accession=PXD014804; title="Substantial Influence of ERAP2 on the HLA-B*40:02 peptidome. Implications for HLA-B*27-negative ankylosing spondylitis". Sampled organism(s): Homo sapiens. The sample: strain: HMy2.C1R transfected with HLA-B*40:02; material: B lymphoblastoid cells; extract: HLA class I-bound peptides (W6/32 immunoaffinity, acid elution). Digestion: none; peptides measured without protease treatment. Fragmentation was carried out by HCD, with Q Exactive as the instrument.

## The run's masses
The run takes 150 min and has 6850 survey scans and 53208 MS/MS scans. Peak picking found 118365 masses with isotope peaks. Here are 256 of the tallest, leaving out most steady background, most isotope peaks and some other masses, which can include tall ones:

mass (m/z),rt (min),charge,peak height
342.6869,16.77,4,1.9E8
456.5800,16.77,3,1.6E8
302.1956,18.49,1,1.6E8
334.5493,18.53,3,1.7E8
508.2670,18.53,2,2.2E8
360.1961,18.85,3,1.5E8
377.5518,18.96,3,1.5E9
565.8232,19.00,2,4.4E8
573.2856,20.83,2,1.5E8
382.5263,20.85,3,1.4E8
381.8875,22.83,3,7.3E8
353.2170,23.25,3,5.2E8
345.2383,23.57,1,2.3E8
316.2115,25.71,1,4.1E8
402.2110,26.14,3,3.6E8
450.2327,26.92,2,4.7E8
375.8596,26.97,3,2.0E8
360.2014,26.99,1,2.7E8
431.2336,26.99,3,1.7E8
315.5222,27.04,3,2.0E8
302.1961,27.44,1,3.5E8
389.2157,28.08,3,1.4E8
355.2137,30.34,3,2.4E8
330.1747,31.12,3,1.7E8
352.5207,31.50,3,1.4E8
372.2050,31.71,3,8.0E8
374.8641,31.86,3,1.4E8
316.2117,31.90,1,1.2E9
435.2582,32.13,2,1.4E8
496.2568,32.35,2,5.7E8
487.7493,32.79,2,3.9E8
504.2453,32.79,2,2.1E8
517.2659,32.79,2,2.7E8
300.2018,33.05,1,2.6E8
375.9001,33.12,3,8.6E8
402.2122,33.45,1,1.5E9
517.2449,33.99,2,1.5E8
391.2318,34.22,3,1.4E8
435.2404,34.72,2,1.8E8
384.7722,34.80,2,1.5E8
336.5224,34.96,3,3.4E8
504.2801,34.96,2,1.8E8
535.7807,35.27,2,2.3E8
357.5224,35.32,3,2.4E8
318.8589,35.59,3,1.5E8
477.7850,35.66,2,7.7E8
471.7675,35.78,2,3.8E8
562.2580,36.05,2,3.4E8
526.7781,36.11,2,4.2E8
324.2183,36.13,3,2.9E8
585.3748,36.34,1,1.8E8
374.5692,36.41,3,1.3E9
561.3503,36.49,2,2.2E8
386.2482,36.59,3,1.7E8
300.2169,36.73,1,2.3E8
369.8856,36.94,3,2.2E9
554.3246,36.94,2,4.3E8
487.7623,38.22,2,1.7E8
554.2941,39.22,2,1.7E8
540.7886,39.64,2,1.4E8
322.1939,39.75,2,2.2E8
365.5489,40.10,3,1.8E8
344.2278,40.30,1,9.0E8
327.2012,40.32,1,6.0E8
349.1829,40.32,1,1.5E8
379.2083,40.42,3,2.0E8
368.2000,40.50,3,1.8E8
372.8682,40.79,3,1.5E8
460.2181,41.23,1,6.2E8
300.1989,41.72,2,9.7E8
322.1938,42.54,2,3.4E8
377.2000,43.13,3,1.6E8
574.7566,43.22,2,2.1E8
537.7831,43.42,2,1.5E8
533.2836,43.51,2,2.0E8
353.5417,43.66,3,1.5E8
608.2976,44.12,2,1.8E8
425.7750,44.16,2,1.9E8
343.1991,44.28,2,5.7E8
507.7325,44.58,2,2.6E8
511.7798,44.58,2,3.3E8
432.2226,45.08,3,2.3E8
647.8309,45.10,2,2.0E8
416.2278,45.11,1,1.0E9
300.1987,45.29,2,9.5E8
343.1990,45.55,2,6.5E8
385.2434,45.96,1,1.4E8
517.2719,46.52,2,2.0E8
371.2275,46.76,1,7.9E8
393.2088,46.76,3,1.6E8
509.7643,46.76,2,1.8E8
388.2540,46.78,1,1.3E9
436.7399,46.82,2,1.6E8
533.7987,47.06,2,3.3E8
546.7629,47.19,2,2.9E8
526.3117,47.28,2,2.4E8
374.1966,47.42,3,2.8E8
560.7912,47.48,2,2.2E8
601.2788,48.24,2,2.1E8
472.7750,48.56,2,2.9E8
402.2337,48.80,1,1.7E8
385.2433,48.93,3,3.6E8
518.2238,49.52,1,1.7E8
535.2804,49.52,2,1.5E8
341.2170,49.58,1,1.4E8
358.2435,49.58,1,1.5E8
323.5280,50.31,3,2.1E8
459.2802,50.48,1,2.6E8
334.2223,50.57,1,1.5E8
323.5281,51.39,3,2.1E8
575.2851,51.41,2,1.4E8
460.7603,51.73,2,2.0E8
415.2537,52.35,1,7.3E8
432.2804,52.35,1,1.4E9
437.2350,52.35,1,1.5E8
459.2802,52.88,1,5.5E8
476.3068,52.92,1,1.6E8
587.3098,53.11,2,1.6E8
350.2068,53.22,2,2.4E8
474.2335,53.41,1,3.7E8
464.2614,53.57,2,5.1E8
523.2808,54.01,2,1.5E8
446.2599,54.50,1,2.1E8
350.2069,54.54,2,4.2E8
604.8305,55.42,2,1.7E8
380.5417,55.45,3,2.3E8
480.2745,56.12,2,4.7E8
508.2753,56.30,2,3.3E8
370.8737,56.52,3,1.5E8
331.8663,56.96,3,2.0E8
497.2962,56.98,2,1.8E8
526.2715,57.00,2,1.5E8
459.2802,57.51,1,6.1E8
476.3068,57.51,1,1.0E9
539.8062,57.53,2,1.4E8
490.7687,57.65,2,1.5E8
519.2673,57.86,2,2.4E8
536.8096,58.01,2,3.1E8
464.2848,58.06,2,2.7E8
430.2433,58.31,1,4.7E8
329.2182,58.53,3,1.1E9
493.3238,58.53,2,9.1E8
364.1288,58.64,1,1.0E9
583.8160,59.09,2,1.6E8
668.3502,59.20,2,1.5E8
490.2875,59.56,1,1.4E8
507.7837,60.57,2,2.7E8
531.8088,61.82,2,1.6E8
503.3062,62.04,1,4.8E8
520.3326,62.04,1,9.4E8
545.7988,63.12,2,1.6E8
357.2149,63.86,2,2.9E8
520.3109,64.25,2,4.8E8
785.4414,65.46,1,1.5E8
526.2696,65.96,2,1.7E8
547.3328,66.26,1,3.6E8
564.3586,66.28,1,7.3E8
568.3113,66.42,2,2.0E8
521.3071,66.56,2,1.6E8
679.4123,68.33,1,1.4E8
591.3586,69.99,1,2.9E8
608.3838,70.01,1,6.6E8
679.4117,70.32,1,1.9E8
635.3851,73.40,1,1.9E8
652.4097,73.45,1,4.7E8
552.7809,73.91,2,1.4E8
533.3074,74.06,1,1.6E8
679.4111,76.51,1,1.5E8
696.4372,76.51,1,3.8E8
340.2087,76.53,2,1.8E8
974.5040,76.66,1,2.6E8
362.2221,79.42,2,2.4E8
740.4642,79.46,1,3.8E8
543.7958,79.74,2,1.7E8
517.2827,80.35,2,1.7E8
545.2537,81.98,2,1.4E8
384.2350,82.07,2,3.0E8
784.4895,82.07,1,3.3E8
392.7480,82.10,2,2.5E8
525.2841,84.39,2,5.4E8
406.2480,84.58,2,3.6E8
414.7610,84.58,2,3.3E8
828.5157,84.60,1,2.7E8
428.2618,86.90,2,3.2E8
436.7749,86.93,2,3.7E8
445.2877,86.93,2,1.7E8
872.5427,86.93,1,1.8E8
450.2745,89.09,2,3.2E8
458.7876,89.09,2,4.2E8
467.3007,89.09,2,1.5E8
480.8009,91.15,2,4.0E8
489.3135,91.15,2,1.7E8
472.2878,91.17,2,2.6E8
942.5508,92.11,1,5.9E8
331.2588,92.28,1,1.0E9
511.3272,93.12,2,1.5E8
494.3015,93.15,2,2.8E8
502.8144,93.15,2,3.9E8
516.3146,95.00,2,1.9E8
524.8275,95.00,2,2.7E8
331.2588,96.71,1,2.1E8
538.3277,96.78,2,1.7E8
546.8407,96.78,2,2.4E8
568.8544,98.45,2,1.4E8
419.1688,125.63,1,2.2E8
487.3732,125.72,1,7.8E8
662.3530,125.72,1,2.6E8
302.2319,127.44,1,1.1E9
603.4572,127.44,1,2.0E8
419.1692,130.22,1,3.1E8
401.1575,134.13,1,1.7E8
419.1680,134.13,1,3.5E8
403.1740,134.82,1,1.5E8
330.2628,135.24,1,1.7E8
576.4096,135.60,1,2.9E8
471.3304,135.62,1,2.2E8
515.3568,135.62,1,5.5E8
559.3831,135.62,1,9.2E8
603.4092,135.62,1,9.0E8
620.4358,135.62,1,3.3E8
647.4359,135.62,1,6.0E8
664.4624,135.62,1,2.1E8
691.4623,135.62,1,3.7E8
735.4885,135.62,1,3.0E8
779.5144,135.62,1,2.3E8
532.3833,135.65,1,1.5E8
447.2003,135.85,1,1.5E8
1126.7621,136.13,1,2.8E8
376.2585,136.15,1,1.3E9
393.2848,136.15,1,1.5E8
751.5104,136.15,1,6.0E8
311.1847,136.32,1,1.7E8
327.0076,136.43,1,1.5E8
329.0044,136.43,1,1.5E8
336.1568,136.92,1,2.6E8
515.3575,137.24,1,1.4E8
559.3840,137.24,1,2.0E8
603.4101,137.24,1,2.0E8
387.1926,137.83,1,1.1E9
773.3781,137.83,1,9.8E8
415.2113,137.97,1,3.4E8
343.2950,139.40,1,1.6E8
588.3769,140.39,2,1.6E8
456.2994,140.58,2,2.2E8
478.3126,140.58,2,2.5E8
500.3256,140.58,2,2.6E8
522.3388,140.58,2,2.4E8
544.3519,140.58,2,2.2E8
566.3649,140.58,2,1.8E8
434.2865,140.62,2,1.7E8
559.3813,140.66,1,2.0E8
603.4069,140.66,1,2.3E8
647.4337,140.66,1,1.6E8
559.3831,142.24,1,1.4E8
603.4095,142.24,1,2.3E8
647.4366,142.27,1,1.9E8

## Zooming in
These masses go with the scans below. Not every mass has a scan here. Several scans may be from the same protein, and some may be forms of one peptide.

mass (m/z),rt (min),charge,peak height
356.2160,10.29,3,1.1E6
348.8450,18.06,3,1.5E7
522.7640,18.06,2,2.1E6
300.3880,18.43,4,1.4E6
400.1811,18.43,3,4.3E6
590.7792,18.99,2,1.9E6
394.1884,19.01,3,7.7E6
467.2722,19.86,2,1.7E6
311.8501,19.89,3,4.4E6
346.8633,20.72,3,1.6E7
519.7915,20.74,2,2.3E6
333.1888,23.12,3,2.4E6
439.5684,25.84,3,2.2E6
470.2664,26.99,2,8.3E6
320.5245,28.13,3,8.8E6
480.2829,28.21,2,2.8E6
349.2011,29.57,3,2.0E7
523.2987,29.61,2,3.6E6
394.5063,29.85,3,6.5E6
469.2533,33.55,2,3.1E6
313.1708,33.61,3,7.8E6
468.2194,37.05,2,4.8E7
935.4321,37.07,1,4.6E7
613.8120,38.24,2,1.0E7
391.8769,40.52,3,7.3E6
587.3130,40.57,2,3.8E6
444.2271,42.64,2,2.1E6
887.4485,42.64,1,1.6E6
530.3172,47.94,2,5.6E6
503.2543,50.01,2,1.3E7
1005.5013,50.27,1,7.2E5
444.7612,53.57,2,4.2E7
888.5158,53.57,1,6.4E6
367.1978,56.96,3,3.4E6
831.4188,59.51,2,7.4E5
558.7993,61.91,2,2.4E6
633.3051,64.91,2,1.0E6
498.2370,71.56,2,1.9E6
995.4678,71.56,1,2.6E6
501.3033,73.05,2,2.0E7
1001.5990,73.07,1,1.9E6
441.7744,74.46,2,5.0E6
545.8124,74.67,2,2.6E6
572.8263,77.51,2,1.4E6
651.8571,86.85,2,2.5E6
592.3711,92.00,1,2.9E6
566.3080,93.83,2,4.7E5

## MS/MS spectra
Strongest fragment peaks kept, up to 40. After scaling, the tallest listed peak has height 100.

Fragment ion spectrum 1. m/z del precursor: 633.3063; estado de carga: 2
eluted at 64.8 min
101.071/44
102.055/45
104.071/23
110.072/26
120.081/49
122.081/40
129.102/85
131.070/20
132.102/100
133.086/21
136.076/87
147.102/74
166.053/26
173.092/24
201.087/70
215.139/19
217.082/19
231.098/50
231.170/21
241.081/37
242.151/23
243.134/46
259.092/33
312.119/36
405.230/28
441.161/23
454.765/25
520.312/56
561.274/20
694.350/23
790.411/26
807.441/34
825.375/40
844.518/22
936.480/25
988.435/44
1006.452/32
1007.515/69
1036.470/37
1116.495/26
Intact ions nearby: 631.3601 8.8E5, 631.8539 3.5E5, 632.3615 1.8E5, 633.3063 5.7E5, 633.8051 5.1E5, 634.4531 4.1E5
Interpretation: EEAELRDYQL
Assignment confidence: very strong, 99%
From: DENN domain-containing protein 5B (DENND5B, Q6ZUT9)
Annotation:
- 132.102: y1 +L
- 694.350: y5
- 807.441: y6 +L
- 936.480: y7 +E
- 1007.515: y8 +A
- 259.092: b2 +EE
- 1006.452: b8
- 242.151: y2-18
- 243.134: y2-17
- 790.411: y6-17
- 241.081: b2-18
- 312.119: b3-18
- 441.161: b4-18
- 825.375: b7-18
- 988.435: b8-18
- 1116.495: b9-18
- 102.055: a1
- 231.098: a2
- 173.092: int. EA-28
- 201.087: int. EA
- 101.071: imm(Q)
- 136.076: imm(Y)

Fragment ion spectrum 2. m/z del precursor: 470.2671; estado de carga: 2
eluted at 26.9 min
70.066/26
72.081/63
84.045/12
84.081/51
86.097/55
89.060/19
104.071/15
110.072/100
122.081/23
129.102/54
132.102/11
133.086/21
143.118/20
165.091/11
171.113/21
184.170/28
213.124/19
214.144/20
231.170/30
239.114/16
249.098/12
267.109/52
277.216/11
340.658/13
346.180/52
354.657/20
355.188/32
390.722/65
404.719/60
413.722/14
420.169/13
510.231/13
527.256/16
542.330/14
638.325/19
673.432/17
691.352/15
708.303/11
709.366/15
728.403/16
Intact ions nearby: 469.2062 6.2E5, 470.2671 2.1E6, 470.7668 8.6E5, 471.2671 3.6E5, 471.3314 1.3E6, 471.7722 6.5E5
Interpretation: HEAATKAVL
Assignment confidence: very strong, 99%
From: Dehydrogenase/reductase SDR family member 7 (DHRS7, Q9Y394)
Annotation:
- 132.102: y1 +L
- 231.170: y2 +V
- 267.109: b2 +HE
- 510.231: b5 +AAT
- 638.325: b6 +K
- 709.366: b7 +A
- 355.188: b7(2+)
- 404.719: b8(2+) +V
- 249.098: b2-18
- 691.352: b7-18
- 346.180: b7-18(2+)
- 239.114: a2
- 143.118: int. AV-28
- 171.113: int. AV
- 72.081: imm(V)
- 84.045: imm(E-18)
- 84.081: imm(K-17)
- 86.097: imm(L/I)
- 110.072: imm(H)

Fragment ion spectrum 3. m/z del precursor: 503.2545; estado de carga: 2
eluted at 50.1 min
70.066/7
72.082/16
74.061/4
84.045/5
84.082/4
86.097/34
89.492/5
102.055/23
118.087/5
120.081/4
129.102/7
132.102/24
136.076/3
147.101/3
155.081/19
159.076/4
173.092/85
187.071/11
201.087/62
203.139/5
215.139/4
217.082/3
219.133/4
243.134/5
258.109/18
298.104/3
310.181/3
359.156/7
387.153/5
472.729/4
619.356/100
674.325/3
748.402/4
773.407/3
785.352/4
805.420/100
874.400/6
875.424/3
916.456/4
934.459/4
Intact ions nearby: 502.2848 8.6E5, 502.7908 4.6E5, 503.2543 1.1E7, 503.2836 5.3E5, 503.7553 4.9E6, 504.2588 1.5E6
Interpretation: AEGEPRYAL
Assignment confidence: very strong, 99%
From: MYG1 exonuclease (MYG1, Q9HB07)
Annotation:
- 132.102: y1 +L
- 203.139: y2 +A
- 619.356: y5 +PRY
- 310.181: y5(2+)
- 748.402: y6 +E
- 805.420: y7 +G
- 934.459: y8 +E
- 201.087: b2 +AE
- 258.109: b3 +G
- 387.153: b4 +E
- 874.400: b8
- 916.456: y8-18
- 785.352: b7-18
- 173.092: a2
- 359.156: a4
- 159.076: int. EG-28
- 187.071: int. EG
- 70.066: imm(P)
- 84.045: imm(E-18)
- 86.097: imm(L/I)
- 102.055: imm(E)
- 136.076: imm(Y)

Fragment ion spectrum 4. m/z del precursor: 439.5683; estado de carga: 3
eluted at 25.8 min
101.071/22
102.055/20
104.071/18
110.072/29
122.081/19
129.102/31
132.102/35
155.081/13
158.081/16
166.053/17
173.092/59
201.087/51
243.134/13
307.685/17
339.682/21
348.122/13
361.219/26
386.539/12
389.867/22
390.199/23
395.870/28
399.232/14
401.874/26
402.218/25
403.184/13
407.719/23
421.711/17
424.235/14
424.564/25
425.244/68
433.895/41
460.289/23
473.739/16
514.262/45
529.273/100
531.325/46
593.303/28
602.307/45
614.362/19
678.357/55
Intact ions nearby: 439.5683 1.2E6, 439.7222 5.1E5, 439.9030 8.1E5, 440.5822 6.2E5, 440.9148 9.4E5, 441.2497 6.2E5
Interpretation: RELDGDRSKQL
Assignment confidence: very strong, 99%
From: Kinesin-like protein KIF18B (KIF18B, Q86Y91)
Annotation:
- 132.102: y1 +L
- 402.218: y7(2+)
- 399.232: b3 +REL
- 514.262: b4 +D
- 421.711: b7(2+) +GDR
- 529.273: b9(2+) +SK
- 593.303: b10(2+) +Q
- 243.134: y2-17
- 614.362: y5-17
- 307.685: y5-17(2+)
- 433.895: prec-17(3+)
- 101.071: imm(Q)
- 102.055: imm(E)
Probably mixed in: AEM[Oxidation]AVSRV/2 at m/z 439.72, with b2 201.087, b3 348.122, y3 361.219, y4 460.289, y5 531.325, y6 678.357

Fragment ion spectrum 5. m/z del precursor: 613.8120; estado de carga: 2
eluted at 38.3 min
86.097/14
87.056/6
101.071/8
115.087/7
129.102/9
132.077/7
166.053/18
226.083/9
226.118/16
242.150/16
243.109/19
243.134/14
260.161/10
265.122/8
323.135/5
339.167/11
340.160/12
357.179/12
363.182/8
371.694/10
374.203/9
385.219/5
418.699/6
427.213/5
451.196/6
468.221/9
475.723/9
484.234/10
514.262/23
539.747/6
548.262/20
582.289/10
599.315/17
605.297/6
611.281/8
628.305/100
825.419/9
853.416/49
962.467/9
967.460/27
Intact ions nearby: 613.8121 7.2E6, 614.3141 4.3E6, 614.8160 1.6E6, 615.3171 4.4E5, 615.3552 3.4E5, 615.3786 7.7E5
Interpretation: REVENPQNQL
Assignment confidence: very strong, 99%
From: Epsilon-sarcoglycan (SGCE, O43556)
Annotation:
- 260.161: y2 +QL
- 374.203: y3 +N
- 599.315: y5 +PQ
- 385.219: b3 +REV
- 514.262: b4 +E
- 628.305: b5 +N
- 363.182: b6(2+) +P
- 853.416: b7 +Q
- 427.213: b7(2+)
- 967.460: b8 +N
- 484.234: b8(2+)
- 548.262: b9(2+) +Q
- 242.150: y2-18
- 243.134: y2-17
- 357.179: y3-17
- 582.289: y5-17
- 611.281: b5-17
- 418.699: b7-17(2+)
- 475.723: b8-17(2+)
- 539.747: b9-17(2+)
- 825.419: a7
- 605.297: prec-17(2+)
- 226.118: int. PQ
- 243.109: int. QN
- 340.160: int. NPQ
- 468.221: int. PQNQ
- 86.097: imm(L/I)
- 87.056: imm(N)
- 101.071: imm(Q)

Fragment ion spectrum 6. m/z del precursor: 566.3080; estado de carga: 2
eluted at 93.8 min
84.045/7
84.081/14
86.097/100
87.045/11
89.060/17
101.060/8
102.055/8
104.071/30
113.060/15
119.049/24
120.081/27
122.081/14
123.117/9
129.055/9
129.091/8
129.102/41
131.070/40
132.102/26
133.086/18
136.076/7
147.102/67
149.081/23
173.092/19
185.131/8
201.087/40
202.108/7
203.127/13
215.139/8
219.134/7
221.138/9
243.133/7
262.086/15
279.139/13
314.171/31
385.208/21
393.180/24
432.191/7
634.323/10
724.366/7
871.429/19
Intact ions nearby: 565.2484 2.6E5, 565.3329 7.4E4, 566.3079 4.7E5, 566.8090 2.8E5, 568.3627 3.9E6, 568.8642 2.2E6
Interpretation: AELALAGINM[Oxidation]L
Assignment confidence: very strong, 99%
From: Tetratricopeptide repeat protein 39C (TTC39C, Q8N584)
Annotation:
- 132.102: y1 +L
- 279.139: y2 +M[Oxidation]
- 393.180: y3 +N
- 634.323: y6 +AGI
- 201.087: b2 +AE
- 314.171: b3 +L
- 385.208: b4 +A
- 215.139: y2-64
- 173.092: a2
- 432.191: int. GINM[Oxidation]
- 84.045: imm(E-18)
- 86.097: imm(L/I)
- 102.055: imm(E)

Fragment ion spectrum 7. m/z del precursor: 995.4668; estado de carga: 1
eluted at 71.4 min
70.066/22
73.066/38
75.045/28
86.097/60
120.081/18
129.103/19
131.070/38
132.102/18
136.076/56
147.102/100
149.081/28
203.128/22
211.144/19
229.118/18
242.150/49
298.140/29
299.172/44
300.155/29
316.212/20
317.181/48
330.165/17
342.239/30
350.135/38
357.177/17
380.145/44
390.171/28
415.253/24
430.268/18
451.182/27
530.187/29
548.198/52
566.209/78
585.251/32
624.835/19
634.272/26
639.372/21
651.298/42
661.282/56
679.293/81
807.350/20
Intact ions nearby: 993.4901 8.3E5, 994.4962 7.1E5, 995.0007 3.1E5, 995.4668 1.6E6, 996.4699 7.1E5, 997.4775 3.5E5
Interpretation: GEYTDIQGL
Assignment confidence: very strong, 99%
From: MORN repeat-containing protein 2 (MORN2, Q502X0)
Annotation:
- 132.102: y1 +L
- 317.181: y3 +QG
- 430.268: y4 +I
- 350.135: b3 +GEY
- 451.182: b4 +T
- 566.209: b5 +D
- 679.293: b6 +I
- 807.350: b7 +Q
- 299.172: y3-18
- 548.198: b5-18
- 661.282: b6-18
- 651.298: a6
- 330.165: int. TDI
- 357.177: int. DIQ
- 380.145: int. YTD
- 86.097: imm(L/I)
- 136.076: imm(Y)

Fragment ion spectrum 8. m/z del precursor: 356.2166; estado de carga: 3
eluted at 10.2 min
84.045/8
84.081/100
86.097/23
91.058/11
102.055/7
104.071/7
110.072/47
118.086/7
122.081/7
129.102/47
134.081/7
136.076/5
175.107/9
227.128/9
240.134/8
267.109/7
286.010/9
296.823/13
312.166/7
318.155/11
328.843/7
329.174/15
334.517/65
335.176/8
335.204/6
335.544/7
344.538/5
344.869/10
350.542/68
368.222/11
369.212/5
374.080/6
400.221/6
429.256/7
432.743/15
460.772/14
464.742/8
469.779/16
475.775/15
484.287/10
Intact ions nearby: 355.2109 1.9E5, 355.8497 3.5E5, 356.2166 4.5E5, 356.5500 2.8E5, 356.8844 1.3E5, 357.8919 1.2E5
Interpretation: KEKLQKHGV
Assignment confidence: very strong, 99%
From: Dehydrodolichyl diphosphate synthase complex subunit DHDDS (DHDDS, Q86SQ9)
Annotation:
- 118.086: y1 +V
- 175.107: y2 +G
- 312.166: y3 +H
- 469.779: y8(2+)
- 460.772: y8-18(2+)
- 240.134: b2-18
- 368.222: b3-18
- 369.212: b3-17
- 350.542: prec-17(3+)
- 84.045: imm(E-18)
- 84.081: imm(K-17)
- 86.097: imm(L/I)
- 102.055: imm(E)
- 110.072: imm(H)

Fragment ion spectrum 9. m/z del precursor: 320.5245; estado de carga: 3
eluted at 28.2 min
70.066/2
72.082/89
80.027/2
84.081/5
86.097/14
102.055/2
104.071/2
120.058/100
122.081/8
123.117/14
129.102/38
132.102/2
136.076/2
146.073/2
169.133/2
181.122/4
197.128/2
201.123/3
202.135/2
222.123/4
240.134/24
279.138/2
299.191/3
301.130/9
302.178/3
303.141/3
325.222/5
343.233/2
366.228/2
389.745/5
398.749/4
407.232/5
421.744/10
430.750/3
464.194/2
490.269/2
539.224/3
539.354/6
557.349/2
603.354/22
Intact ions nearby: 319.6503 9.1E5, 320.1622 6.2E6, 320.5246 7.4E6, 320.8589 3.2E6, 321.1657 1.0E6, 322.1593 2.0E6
Interpretation: VEKPVKM[Oxidation]L
Assignment confidence: very strong, 99%
From: Golgi reassembly-stacking protein 2 (GORASP2, Q9H8Y8)
Annotation:
- 132.102: y1 +L
- 279.138: y2 +M[Oxidation]
- 407.232: y3 +K
- 603.354: y5 +PV
- 302.178: y5(2+)
- 366.228: y6(2+) +K
- 430.750: y7(2+) +E
- 343.233: y3-64
- 539.354: y5-64
- 398.749: y7-64(2+)
- 421.744: y7-18(2+)
- 201.123: a2
- 299.191: prec-64(3+)
- 325.222: int. KPV
- 70.066: imm(P)
- 72.082: imm(V)
- 84.081: imm(K-17)
- 86.097: imm(L/I)
- 102.055: imm(E)

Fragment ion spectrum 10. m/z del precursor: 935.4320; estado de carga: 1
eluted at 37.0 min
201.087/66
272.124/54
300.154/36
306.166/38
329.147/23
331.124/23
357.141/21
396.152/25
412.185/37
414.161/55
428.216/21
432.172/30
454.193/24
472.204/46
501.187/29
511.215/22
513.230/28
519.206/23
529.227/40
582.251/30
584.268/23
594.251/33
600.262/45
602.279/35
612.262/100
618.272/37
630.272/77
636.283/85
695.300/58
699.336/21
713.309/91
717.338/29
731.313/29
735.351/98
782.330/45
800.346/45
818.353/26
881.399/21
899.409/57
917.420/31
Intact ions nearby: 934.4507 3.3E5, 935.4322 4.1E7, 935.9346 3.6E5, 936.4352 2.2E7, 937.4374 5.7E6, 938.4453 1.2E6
Interpretation: AEVGDGTTSV
Assignment confidence: very strong, 99%
From: T-complex protein 1 subunit eta (CCT7, Q99832)
Annotation:
- 306.166: y3 +TSV
- 636.283: y7
- 735.351: y8 +V
- 201.087: b2 +AE
- 300.154: b3 +V
- 472.204: b5 +GD
- 529.227: b6 +G
- 630.272: b7 +T
- 731.313: b8 +T
- 818.353: b9 +S
- 618.272: y7-18
- 717.338: y8-18
- 454.193: b5-18
- 511.215: b6-18
- 612.262: b7-18
- 713.309: b8-18
- 800.346: b9-18
- 602.279: a7
- 917.420: prec-18
- 272.124: int. VGD
- 329.147: int. VGDG
- 331.124: int. GDGT

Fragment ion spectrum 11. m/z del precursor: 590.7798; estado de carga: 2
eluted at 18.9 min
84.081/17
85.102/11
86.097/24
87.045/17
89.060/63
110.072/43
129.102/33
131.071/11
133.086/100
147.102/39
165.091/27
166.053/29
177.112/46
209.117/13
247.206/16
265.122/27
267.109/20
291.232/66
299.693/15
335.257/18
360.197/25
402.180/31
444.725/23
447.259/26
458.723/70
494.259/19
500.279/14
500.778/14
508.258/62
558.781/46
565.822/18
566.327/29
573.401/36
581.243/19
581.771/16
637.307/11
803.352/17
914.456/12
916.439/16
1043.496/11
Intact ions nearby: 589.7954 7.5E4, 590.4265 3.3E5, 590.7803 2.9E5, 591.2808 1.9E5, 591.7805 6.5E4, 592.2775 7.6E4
Interpretation: HENREHLVM[Oxidation]
Assignment confidence: very strong, 99%
From: Dual specificity protein kinase CLK3 (CLK3, P49761)
Annotation:
- 166.053: y1 +M[Oxidation]
- 265.122: y2 +V
- 914.456: y7
- 1043.496: y8 +E
- 267.109: b2 +HE
- 803.352: b6
- 402.180: b6(2+)
- 916.439: b7 +L
- 458.723: b7(2+)
- 508.258: b8(2+) +V
- 360.197: y3-18
- 558.781: prec-64(2+)
- 581.771: prec-18(2+)
- 86.097: imm(L/I)
- 110.072: imm(H)

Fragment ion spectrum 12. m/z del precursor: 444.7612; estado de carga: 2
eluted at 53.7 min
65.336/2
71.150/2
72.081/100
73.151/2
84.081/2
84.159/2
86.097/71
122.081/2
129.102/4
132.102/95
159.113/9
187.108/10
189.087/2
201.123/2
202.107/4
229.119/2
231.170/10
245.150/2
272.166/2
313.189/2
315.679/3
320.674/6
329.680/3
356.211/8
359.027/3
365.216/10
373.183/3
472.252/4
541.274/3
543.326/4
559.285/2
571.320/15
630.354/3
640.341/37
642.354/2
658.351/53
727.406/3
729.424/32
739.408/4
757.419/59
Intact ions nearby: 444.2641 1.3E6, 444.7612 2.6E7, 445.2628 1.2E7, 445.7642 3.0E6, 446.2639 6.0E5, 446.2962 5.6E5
Interpretation: SERVVSVL
Assignment confidence: very strong, 98%
From: Succinate dehydrogenase [ubiquinone] cytochrome b small subunit, mitochondrial (SDHD, O14521)
Annotation:
- 132.102: y1 +L
- 231.170: y2 +V
- 373.183: b3 +SER
- 472.252: b4 +V
- 571.320: b5 +V
- 658.351: b6 +S
- 329.680: b6(2+)
- 757.419: b7 +V
- 640.341: b6-18
- 320.674: b6-18(2+)
- 739.408: b7-18
- 189.087: a2
- 543.326: a5
- 630.354: a6
- 729.424: a7
- 159.113: int. VS-28
- 187.108: int. VS
- 72.081: imm(V)
- 86.097: imm(L/I)

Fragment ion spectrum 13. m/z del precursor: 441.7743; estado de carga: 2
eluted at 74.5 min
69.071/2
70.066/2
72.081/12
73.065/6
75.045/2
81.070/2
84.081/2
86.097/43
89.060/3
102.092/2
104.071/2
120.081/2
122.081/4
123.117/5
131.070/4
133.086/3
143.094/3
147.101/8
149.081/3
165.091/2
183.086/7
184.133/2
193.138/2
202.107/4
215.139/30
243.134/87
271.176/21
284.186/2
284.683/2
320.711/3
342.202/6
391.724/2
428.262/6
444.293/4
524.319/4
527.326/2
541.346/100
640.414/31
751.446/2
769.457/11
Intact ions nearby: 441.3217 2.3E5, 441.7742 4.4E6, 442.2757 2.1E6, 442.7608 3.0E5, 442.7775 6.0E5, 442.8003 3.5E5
Interpretation: IEVPGVRL
Assignment confidence: very strong, 99%
From: VIP36-like protein (LMAN2L, Q9H0V9)
Annotation:
- 444.293: y4
- 541.346: y5 +P
- 271.176: y5(2+)
- 640.414: y6 +V
- 320.711: y6(2+)
- 769.457: y7 +E
- 243.134: b2 +IE
- 342.202: b3 +V
- 751.446: b7
- 524.319: y5-17
- 215.139: a2
- 70.066: imm(P)
- 72.081: imm(V)
- 86.097: imm(L/I)

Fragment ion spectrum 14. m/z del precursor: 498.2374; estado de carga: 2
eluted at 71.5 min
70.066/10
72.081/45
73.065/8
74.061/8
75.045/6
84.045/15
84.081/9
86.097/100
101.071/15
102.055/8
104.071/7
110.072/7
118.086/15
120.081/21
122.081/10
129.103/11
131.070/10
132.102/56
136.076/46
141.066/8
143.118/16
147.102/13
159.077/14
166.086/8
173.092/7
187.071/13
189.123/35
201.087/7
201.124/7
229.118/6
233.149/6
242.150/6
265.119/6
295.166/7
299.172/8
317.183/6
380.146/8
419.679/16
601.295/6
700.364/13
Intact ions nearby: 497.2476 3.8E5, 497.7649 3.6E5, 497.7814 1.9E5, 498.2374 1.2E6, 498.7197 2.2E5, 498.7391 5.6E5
Interpretation: GEYTDIQGL
Assignment confidence: strong, 95%
From: MORN repeat-containing protein 2 (MORN2, Q502X0)
Annotation:
- 132.102: y1 +L
- 189.123: y2 +G
- 317.183: y3 +Q
- 187.071: b2 +GE
- 299.172: y3-18
- 159.077: a2
- 201.124: int. DI-28
- 229.118: int. DI
- 242.150: int. IQ
- 265.119: int. YT
- 380.146: int. YTD
- 74.061: imm(T)
- 84.045: imm(E-18)
- 86.097: imm(L/I)
- 101.071: imm(Q)
- 102.055: imm(E)
- 136.076: imm(Y)

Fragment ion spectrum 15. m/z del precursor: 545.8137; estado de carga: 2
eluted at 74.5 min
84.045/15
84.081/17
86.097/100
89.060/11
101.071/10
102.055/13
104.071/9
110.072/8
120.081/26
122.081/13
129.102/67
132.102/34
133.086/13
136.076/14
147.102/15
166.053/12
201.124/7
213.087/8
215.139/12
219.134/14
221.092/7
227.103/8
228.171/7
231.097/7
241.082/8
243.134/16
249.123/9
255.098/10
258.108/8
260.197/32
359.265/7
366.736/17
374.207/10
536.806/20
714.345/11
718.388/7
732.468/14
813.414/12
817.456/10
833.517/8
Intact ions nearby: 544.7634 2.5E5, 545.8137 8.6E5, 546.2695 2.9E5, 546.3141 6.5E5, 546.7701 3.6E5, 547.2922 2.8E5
Interpretation: QETPYLVKL
Assignment confidence: very strong, 99%
From: Segment polarity protein dishevelled homolog DVL-3 (DVL3, Q92997)
Annotation:
- 132.102: y1 +L
- 260.197: y2 +K
- 359.265: y3 +V
- 732.468: y6 +PYL
- 366.736: y6(2+)
- 833.517: y7 +T
- 258.108: b2 +QE
- 241.082: b2-17
- 714.345: b6-18
- 813.414: b7-18
- 101.071: a1
- 536.806: prec-18(2+)
- 213.087: int. ET-18
- 228.171: int. VK
- 231.097: int. ET
- 374.207: int. PYL
- 84.045: imm(E-18)
- 84.081: imm(K-17)
- 86.097: imm(L/I)
- 102.055: imm(E)
- 136.076: imm(Y)

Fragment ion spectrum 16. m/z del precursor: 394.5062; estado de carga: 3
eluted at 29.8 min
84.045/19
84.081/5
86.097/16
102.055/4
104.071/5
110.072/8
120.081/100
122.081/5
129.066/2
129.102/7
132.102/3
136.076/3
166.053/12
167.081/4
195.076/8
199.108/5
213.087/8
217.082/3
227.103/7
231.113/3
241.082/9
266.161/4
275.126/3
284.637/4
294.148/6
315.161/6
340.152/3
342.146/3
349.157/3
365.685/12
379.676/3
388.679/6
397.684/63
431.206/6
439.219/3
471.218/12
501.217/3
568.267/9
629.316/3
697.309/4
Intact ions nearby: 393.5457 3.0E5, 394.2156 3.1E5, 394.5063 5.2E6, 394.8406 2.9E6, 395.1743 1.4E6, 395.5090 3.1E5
Interpretation: [Gln->pyro-Glu]-QEFPEHHKM[Oxidation]
Assignment confidence: very strong, 99%
From: Zinc finger protein 131 (ZNF131, P52739)
Annotation:
- 166.053: y1 +M[Oxidation]
- 294.148: y2 +K
- 431.206: y3 +H
- 568.267: y4 +H
- 284.637: y4(2+)
- 697.309: y5 +E
- 349.157: y5(2+)
- 397.684: y6(2+) +P
- 471.218: y7(2+) +F
- 241.082: b2 +[Gln->pyro-Glu]-QE
- 340.152: y5-18(2+)
- 365.685: y6-64(2+)
- 388.679: y6-18(2+)
- 439.219: y7-64(2+)
- 84.045: a1
- 213.087: a2
- 199.108: int. PE-28
- 227.103: int. PE
- 266.161: int. HK
- 275.126: int. HH
- 501.217: int. PEHH
- 629.316: int. PEHHK
- 84.081: imm(K-17)
- 102.055: imm(E)
- 110.072: imm(H)
- 120.081: imm(F)

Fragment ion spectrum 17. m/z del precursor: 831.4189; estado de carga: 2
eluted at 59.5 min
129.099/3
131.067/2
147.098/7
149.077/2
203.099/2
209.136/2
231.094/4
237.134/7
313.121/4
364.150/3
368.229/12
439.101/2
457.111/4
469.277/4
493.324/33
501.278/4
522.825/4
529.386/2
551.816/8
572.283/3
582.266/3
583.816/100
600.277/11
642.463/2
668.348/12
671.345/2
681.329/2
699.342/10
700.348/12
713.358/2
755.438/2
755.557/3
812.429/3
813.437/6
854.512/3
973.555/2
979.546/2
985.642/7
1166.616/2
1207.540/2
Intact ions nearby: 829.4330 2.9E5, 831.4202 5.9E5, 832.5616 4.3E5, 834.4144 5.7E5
Interpretation: unknown

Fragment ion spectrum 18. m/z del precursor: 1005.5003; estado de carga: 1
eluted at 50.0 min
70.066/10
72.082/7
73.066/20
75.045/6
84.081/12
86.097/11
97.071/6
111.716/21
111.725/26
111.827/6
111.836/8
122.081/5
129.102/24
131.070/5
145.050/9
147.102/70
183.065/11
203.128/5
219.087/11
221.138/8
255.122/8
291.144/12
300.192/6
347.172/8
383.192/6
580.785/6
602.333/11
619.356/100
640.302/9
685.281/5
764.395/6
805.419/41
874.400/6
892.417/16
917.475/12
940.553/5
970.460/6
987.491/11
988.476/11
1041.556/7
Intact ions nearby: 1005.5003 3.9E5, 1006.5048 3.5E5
The same neutral mass as scan 3, at another charge and at about the same time. The peaks in common include scan 3's b8, y5 and y7.
Interpretation: AEGEPRYAL
Assignment confidence: very strong, 98%
From: MYG1 exonuclease (MYG1, Q9HB07)
Annotation:
- 619.356: y5
- 805.419: y7 +GE
- 640.302: b6
- 874.400: b8 +YA
- 602.333: y5-17
- 987.491: prec-18
- 988.476: prec-17
- 70.066: imm(P)
- 86.097: imm(L/I)

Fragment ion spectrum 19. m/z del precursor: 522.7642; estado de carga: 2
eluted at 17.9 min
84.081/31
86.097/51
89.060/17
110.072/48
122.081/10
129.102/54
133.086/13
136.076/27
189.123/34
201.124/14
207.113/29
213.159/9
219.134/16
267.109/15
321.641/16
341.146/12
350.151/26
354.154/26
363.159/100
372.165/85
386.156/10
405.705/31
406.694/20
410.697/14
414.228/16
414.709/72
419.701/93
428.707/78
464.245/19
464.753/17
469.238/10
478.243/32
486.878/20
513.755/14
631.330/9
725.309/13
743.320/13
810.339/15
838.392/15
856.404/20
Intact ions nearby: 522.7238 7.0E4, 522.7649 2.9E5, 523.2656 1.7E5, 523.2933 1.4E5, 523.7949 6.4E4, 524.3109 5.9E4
Interpretation: HEHHTTIVA
Assignment confidence: very strong, 99%
From: Dual specificity protein kinase CLK3 (CLK3, P49761)
Annotation:
- 189.123: y2 +VA
- 267.109: b2 +HE
- 321.641: b5(2+) +HHT
- 743.320: b6 +T
- 372.165: b6(2+)
- 856.404: b7 +I
- 428.707: b7(2+)
- 478.243: b8(2+) +V
- 386.156: b3-18
- 725.309: b6-18
- 363.159: b6-18(2+)
- 838.392: b7-18
- 419.701: b7-18(2+)
- 469.238: b8-18(2+)
- 513.755: prec-18(2+)
- 213.159: int. IV
- 86.097: imm(L/I)
- 110.072: imm(H)

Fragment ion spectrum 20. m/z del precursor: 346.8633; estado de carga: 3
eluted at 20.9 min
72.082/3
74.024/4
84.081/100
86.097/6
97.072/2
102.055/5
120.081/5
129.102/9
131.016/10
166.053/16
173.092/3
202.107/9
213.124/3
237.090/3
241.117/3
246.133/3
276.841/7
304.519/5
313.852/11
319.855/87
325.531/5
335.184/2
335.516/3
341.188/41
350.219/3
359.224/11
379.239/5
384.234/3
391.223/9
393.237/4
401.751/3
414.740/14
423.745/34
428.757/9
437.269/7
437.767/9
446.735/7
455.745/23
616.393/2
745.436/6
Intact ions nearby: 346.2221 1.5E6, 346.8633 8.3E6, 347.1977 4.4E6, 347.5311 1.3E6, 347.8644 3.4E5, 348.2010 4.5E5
Interpretation: KEIRKFAM[Oxidation]
Assignment confidence: very strong, 99%
From: Large ribosomal subunit protein eL31 (RPL31, P62899)
Annotation:
- 166.053: y1 +M[Oxidation]
- 237.090: y2 +A
- 391.223: y6(2+)
- 455.745: y7(2+) +E
- 401.751: b6(2+)
- 437.269: b7(2+) +A
- 173.092: y2-64
- 359.224: y6-64(2+)
- 423.745: y7-64(2+)
- 446.735: y7-18(2+)
- 241.117: b2-17
- 393.237: b6-17(2+)
- 428.757: b7-17(2+)
- 325.531: prec-64(3+)
- 341.188: prec-17(3+)
- 84.081: imm(K-17)
- 86.097: imm(L/I)
- 102.055: imm(E)
- 120.081: imm(F)

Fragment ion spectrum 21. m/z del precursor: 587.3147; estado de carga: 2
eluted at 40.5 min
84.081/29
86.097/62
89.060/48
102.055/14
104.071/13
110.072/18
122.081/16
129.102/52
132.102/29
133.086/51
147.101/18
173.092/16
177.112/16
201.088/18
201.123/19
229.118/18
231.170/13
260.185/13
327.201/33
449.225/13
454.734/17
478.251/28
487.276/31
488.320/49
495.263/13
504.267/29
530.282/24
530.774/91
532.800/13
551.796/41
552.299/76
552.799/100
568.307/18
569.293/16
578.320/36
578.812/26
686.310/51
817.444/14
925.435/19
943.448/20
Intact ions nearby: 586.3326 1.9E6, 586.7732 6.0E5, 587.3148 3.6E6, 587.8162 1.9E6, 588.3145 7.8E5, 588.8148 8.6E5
Interpretation: AEREAEIRSL
Assignment confidence: very strong, 99%
From: HAUS augmin-like complex subunit 5 (HAUS5, O94927)
Annotation:
- 132.102: y1 +L
- 488.320: y4 +IRS
- 817.444: y7 +EAE
- 487.276: y8(2+) +R
- 551.796: y9(2+) +E
- 201.088: b2 +AE
- 686.310: b6
- 478.251: b8(2+) +IR
- 201.123: y2-18
- 173.092: a2
- 86.097: imm(L/I)
- 102.055: imm(E)

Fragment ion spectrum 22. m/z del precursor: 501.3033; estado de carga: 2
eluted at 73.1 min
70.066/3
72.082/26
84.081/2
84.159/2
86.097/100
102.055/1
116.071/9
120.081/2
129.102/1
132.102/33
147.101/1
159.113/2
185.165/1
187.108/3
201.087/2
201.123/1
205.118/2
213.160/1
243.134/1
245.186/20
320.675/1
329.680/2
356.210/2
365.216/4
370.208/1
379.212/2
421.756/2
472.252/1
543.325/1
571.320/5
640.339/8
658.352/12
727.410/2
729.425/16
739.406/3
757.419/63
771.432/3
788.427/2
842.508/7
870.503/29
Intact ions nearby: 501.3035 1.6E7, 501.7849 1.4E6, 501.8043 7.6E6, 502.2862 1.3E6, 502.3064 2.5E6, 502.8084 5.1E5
Compared with scan 12, the neutral mass is about 113.08 Da heavier. The peaks in common include that scan's b4, b5, b6, b6(2+), b7 and y1.
Interpretation: SERVVSVLL
Assignment confidence: very strong, 98%
From: Succinate dehydrogenase [ubiquinone] cytochrome b small subunit, mitochondrial (SDHD, O14521)
Annotation:
- 132.102: y1 +L
- 245.186: y2 +L
- 472.252: b4
- 571.320: b5 +V
- 658.352: b6 +S
- 329.680: b6(2+)
- 757.419: b7 +V
- 379.212: b7(2+)
- 870.503: b8 +L
- 640.339: b6-18
- 320.675: b6-18(2+)
- 739.406: b7-18
- 370.208: b7-18(2+)
- 543.325: a5
- 729.425: a7
- 842.508: a8
- 159.113: int. VS-28
- 185.165: int. VL-28
- 187.108: int. VS
- 213.160: int. VL
- 72.082: imm(V)
- 86.097: imm(L/I)
- 102.055: imm(E)

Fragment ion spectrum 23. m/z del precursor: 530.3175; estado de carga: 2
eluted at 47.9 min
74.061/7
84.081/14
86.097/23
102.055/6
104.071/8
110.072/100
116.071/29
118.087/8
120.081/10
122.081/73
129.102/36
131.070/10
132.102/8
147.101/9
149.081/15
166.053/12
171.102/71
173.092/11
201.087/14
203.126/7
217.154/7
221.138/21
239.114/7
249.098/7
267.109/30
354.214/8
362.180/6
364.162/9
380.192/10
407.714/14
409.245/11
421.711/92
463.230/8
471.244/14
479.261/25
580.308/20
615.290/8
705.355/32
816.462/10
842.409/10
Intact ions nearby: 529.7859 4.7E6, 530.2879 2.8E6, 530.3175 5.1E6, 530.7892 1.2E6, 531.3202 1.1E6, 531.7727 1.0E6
Interpretation: AEFLKQVKP
Assignment confidence: weak, 50%
Could also be: KLIFQEGKP [very weak, 10%]
More than one sequence is compatible with the scan.
From: T-complex protein 1 subunit eta (CCT7, Q99832), if the peptide is right
Annotation, assuming the first:
- 116.071: y1 +P
- 201.087: b2 +AE
- 816.462: b7
- 173.092: a2
- 84.081: imm(K-17)
- 86.097: imm(L/I)
- 102.055: imm(E)
- 120.081: imm(F)
Probably mixed in: HELVPEHVV/2 at m/z 529.78, with y1 118.087, y2 217.154, b2 267.109, y3 354.214, b3 380.192, b4 479.261, y5 580.308, b6 705.355

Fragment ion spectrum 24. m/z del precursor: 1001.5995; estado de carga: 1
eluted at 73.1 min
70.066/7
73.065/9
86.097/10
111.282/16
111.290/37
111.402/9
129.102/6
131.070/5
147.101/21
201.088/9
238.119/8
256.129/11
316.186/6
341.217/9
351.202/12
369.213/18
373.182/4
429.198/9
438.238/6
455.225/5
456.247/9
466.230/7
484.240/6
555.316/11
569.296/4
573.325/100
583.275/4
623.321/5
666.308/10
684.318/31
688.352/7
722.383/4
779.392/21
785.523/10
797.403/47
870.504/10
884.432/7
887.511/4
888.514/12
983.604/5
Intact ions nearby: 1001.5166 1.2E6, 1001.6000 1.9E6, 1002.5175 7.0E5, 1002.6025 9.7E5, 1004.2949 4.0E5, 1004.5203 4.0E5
Interpretation: SERVVSVLL
Assignment confidence: strong, 90%
From: Succinate dehydrogenase [ubiquinone] cytochrome b small subunit, mitochondrial (SDHD, O14521)
Annotation:
- 785.523: y7
- 373.182: b3 +SER
- 870.504: b8
- 455.225: b4-17
- 983.604: prec-18
- 86.097: imm(L/I)

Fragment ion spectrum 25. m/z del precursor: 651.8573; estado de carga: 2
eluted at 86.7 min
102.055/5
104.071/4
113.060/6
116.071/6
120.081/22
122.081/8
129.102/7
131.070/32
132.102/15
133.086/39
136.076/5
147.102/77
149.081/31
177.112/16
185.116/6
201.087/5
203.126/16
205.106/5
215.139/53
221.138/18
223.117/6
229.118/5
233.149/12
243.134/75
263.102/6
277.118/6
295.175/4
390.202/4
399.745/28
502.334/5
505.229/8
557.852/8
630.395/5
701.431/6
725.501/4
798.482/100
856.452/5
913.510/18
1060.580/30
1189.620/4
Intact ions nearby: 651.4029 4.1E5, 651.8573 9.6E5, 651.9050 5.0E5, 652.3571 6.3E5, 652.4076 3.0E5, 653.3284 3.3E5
Interpretation: LEFDPAQRITL
Assignment confidence: very strong, 99%
From: Dual specificity protein kinase CLK3 (CLK3, P49761)
Annotation:
- 132.102: y1 +L
- 233.149: y2 +T
- 502.334: y4 +RI
- 630.395: y5 +Q
- 701.431: y6 +A
- 798.482: y7 +P
- 399.745: y7(2+)
- 913.510: y8 +D
- 1060.580: y9 +F
- 1189.620: y10 +E
- 243.134: b2 +LE
- 390.202: b3 +F
- 505.229: b4 +D
- 215.139: a2
- 263.102: int. FD
- 277.118: int. EF
- 102.055: imm(E)
- 120.081: imm(F)

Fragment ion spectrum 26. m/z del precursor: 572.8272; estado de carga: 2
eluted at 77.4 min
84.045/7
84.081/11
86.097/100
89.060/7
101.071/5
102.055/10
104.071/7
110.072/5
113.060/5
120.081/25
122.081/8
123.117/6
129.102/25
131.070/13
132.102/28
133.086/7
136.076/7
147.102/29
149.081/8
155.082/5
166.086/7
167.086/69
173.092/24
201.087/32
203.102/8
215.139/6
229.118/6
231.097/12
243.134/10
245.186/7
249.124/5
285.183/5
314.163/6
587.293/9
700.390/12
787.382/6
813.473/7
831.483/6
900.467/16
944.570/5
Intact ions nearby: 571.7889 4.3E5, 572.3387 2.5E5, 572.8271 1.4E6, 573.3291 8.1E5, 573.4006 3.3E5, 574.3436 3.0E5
Interpretation: AELDETKIIL
Assignment confidence: very strong, 99%
From: Synaptobrevin homolog YKT6 (YKT6, O15498)
Annotation:
- 132.102: y1 +L
- 245.186: y2 +I
- 831.483: y7
- 944.570: y8 +L
- 201.087: b2 +AE
- 787.382: b7
- 900.467: b8 +I
- 813.473: y7-18
- 173.092: a2
- 203.102: int. ET-28
- 215.139: int. EL-28
- 229.118: int. LD
- 231.097: int. ET
- 243.134: int. EL
- 84.045: imm(E-18)
- 84.081: imm(K-17)
- 86.097: imm(L/I)
- 102.055: imm(E)

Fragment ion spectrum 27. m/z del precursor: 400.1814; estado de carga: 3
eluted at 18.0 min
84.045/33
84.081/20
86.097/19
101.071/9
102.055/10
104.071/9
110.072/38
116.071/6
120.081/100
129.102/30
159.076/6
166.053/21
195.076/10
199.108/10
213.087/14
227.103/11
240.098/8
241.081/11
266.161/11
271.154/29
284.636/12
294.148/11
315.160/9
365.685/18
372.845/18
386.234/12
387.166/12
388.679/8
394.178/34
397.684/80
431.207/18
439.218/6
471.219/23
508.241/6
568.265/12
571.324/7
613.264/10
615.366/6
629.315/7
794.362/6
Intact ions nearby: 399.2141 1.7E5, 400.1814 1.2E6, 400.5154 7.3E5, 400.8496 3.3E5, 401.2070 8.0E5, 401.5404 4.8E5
Compared with scan 16, the neutral mass is about 17.03 Da heavier. The peaks in common include that scan's y1, y2, y3, y4, y4(2+), y6(2+) and y7(2+).
Interpretation: QEFPEHHKM[Oxidation]
Assignment confidence: very strong, 99%
From: Zinc finger protein 131 (ZNF131, P52739)
Annotation:
- 166.053: y1 +M[Oxidation]
- 294.148: y2 +K
- 431.207: y3 +H
- 568.265: y4 +H
- 284.636: y4(2+)
- 794.362: y6 +PE
- 397.684: y6(2+)
- 471.219: y7(2+) +F
- 365.685: y6-64(2+)
- 388.679: y6-18(2+)
- 439.218: y7-64(2+)
- 240.098: b2-18
- 241.081: b2-17
- 387.166: b3-18
- 613.264: b5-18
- 508.241: b8-18(2+)
- 101.071: a1
- 394.178: prec-18(3+)
- 199.108: int. PE-28
- 227.103: int. PE
- 266.161: int. HK
- 629.315: int. PEHHK
- 84.045: imm(E-18)
- 84.081: imm(K-17)
- 102.055: imm(E)
- 110.072: imm(H)
- 120.081: imm(F)

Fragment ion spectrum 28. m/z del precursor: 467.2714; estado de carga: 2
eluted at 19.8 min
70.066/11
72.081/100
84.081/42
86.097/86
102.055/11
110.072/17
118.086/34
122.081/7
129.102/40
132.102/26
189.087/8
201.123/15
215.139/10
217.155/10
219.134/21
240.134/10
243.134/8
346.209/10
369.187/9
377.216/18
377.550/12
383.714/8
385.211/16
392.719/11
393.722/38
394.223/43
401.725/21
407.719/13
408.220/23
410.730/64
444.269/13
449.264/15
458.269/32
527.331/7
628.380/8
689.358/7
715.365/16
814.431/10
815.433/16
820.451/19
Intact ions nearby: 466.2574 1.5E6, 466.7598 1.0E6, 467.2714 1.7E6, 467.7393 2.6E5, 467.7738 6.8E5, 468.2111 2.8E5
Interpretation: IERKTSSL
Assignment confidence: very strong, 99%
From: Protein AATF (AATF, Q9NY61)
Annotation:
- 132.102: y1 +L
- 219.134: y2 +S
- 346.209: y6(2+)
- 820.451: y7 +E
- 410.730: y7(2+)
- 243.134: b2 +IE
- 527.331: b4 +RK
- 628.380: b5 +T
- 401.725: b7(2+) +SS
- 201.123: y2-18
- 392.719: b7-18(2+)
- 215.139: a2
- 458.269: prec-18(2+)
- 84.081: imm(K-17)
- 86.097: imm(L/I)
- 102.055: imm(E)

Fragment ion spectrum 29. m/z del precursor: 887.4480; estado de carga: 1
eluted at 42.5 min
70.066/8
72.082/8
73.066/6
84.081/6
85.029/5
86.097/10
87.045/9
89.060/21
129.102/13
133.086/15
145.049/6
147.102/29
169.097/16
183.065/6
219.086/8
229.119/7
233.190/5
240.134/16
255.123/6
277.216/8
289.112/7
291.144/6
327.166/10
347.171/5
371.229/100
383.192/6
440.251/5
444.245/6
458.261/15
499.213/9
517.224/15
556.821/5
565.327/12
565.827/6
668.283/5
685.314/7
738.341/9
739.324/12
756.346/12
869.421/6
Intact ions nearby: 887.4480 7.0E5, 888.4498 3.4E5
Interpretation: VESNSPAAL
Assignment confidence: very strong, 99%
From: Golgi reassembly-stacking protein 2 (GORASP2, Q9H8Y8)
Annotation:
- 371.229: y4
- 458.261: y5 +S
- 229.119: b2 +VE
- 517.224: b5 +SNS
- 685.314: b7 +PA
- 756.346: b8 +A
- 440.251: y5-18
- 499.213: b5-18
- 668.283: b7-17
- 738.341: b8-18
- 739.324: b8-17
- 169.097: int. PA
- 240.134: int. PAA
- 289.112: int. SNS
- 327.166: int. SPAA
- 70.066: imm(P)
- 72.082: imm(V)
- 86.097: imm(L/I)

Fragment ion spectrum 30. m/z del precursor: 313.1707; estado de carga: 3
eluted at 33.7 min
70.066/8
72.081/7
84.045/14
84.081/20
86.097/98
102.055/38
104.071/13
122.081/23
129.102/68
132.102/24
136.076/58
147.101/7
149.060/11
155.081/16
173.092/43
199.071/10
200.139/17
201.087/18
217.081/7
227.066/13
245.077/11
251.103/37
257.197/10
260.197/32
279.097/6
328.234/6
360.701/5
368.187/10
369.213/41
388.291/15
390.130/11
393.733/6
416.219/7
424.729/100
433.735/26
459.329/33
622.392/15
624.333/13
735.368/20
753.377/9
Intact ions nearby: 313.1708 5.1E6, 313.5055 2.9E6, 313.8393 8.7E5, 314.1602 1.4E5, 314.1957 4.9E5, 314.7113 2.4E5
Interpretation: AEDYAKKL
Assignment confidence: very strong, 99%
From: 6-phosphogluconolactonase (PGLS, O95336)
Annotation:
- 132.102: y1 +L
- 260.197: y2 +K
- 388.291: y3 +K
- 459.329: y4 +A
- 622.392: y5 +Y
- 369.213: y6(2+) +D
- 433.735: y7(2+) +E
- 201.087: b2 +AE
- 360.701: y6-17(2+)
- 424.729: y7-18(2+)
- 173.092: a2
- 200.139: int. AK
- 217.081: int. ED-28
- 227.066: int. ED-18
- 245.077: int. ED
- 251.103: int. DY-28
- 257.197: int. KK
- 279.097: int. DY
- 328.234: int. AKK
- 84.045: imm(E-18)
- 84.081: imm(K-17)
- 86.097: imm(L/I)
- 102.055: imm(E)
- 136.076: imm(Y)

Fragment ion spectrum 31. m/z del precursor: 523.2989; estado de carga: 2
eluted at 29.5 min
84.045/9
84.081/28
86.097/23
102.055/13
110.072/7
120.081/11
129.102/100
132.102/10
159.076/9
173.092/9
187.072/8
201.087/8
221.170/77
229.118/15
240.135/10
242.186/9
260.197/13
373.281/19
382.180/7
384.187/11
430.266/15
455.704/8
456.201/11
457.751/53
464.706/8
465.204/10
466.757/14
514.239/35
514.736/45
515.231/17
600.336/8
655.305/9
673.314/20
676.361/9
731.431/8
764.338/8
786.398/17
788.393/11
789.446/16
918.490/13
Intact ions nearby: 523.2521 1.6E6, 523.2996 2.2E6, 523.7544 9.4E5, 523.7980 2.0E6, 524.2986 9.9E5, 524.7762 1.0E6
Interpretation: GEKDKDLKL
Assignment confidence: very strong, 99%
From: DENN domain-containing protein 5B (DENND5B, Q6ZUT9)
Annotation:
- 132.102: y1 +L
- 260.197: y2 +K
- 373.281: y3 +L
- 731.431: y6 +DKD
- 430.266: y7(2+) +K
- 187.072: b2 +GE
- 673.314: b6
- 786.398: b7 +L
- 457.751: b8(2+) +K
- 242.186: y2-18
- 655.305: b6-18
- 159.076: a2
- 84.045: imm(E-18)
- 84.081: imm(K-17)
- 86.097: imm(L/I)
- 102.055: imm(E)

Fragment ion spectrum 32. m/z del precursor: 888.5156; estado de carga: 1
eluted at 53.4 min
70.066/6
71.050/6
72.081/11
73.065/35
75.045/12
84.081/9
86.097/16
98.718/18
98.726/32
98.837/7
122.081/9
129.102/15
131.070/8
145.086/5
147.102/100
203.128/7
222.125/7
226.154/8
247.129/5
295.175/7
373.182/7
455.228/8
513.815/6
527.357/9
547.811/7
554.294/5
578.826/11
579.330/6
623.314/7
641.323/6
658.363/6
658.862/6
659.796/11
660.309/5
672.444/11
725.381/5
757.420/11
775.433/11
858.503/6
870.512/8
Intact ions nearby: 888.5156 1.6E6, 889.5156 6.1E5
Same neutral mass as scan 12, at another charge and at about the same time. The peaks in common include that scan's b3, b6 and b7.
Interpretation: SERVVSVL
Assignment confidence: very strong, 98%
From: Succinate dehydrogenase [ubiquinone] cytochrome b small subunit, mitochondrial (SDHD, O14521)
Annotation:
- 672.444: y6
- 373.182: b3 +SER
- 658.363: b6 +VVS
- 757.420: b7 +V
- 455.228: b4-17
- 554.294: b5-17
- 641.323: b6-17
- 870.512: prec-18
- 72.081: imm(V)
- 86.097: imm(L/I)

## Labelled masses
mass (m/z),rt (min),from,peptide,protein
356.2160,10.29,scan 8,KEKLQKHGV,DHDDS
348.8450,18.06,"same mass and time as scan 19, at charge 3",HEHHTTIVA,CLK3
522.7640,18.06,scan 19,HEHHTTIVA,CLK3
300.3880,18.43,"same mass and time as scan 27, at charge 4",QEFPEHHKM[Oxidation],ZNF131
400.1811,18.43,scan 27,QEFPEHHKM[Oxidation],ZNF131
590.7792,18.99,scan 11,HENREHLVM[Oxidation],CLK3
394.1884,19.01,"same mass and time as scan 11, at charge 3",HENREHLVM[Oxidation],CLK3
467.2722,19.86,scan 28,IERKTSSL,AATF
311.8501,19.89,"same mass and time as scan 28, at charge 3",IERKTSSL,AATF
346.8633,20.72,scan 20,KEIRKFAM[Oxidation],RPL31
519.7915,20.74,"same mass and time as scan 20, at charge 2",KEIRKFAM[Oxidation],RPL31
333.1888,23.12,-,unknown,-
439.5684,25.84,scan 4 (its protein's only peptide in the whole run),RELDGDRSKQL,KIF18B (rests on one peptide)
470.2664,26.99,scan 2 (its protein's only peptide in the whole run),HEAATKAVL,DHRS7 (rests on one peptide)
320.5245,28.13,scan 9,VEKPVKM[Oxidation]L,GORASP2
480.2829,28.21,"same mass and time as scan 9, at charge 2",VEKPVKM[Oxidation]L,GORASP2
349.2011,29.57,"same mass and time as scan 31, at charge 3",GEKDKDLKL,DENND5B
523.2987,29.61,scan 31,GEKDKDLKL,DENND5B
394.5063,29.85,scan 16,[Gln->pyro-Glu]-QEFPEHHKM[Oxidation],ZNF131
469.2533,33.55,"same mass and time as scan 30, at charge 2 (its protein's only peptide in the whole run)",AEDYAKKL,PGLS (rests on one peptide)
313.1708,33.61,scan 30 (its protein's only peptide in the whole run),AEDYAKKL,PGLS (rests on one peptide)
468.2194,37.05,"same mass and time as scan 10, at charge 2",AEVGDGTTSV,CCT7
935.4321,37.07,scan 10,AEVGDGTTSV,CCT7
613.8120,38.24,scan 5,REVENPQNQL,SGCE
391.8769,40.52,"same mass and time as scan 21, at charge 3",AEREAEIRSL,HAUS5
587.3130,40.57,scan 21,AEREAEIRSL,HAUS5
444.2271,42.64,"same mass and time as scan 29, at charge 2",VESNSPAAL,GORASP2
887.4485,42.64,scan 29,VESNSPAAL,GORASP2
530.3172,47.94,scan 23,AEFLKQVKP (only a guess),"CCT7, if the peptide is right"
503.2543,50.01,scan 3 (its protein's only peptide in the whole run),AEGEPRYAL,MYG1 (rests on one peptide)
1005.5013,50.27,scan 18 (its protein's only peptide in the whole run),AEGEPRYAL,MYG1 (rests on one peptide)
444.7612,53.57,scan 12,SERVVSVL,SDHD
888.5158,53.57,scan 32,SERVVSVL,SDHD
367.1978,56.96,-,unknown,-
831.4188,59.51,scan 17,unknown,-
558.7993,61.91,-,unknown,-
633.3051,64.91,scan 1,EEAELRDYQL,DENND5B
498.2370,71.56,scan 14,GEYTDIQGL,MORN2
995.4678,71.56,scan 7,GEYTDIQGL,MORN2
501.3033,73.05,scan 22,SERVVSVLL,SDHD
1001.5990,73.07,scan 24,SERVVSVLL,SDHD
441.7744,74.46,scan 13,IEVPGVRL,LMAN2L
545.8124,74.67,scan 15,QETPYLVKL,DVL3
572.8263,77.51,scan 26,AELDETKIIL,YKT6
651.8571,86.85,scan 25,LEFDPAQRITL,CLK3
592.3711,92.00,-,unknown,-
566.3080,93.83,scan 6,AELALAGINM[Oxidation]L,TTC39C

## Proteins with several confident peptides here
- Scans 1 and 31: 2 peptides of DENN domain-containing protein 5B (DENND5B, Q6ZUT9). These scans cover residues 478-486 and 489-498 of its 1274 residues.
- Scans 9 and 29: 2 peptides of Golgi reassembly-stacking protein 2 (GORASP2, Q9H8Y8). These scans cover residues 63-70 and 118-126 of its 452 residues.
- Scans 11, 19 and 25: 3 peptides of Dual specificity protein kinase CLK3 (CLK3, P49761). These scans cover residues 328-336, 377-385 and 453-463 of its 490 residues.
- Scans 12, 22, 24 and 32: 2 peptides of Succinate dehydrogenase [ubiquinone] cytochrome b small subunit, mitochondrial (SDHD, O14521). These scans cover residues 68-76 of its 159 residues.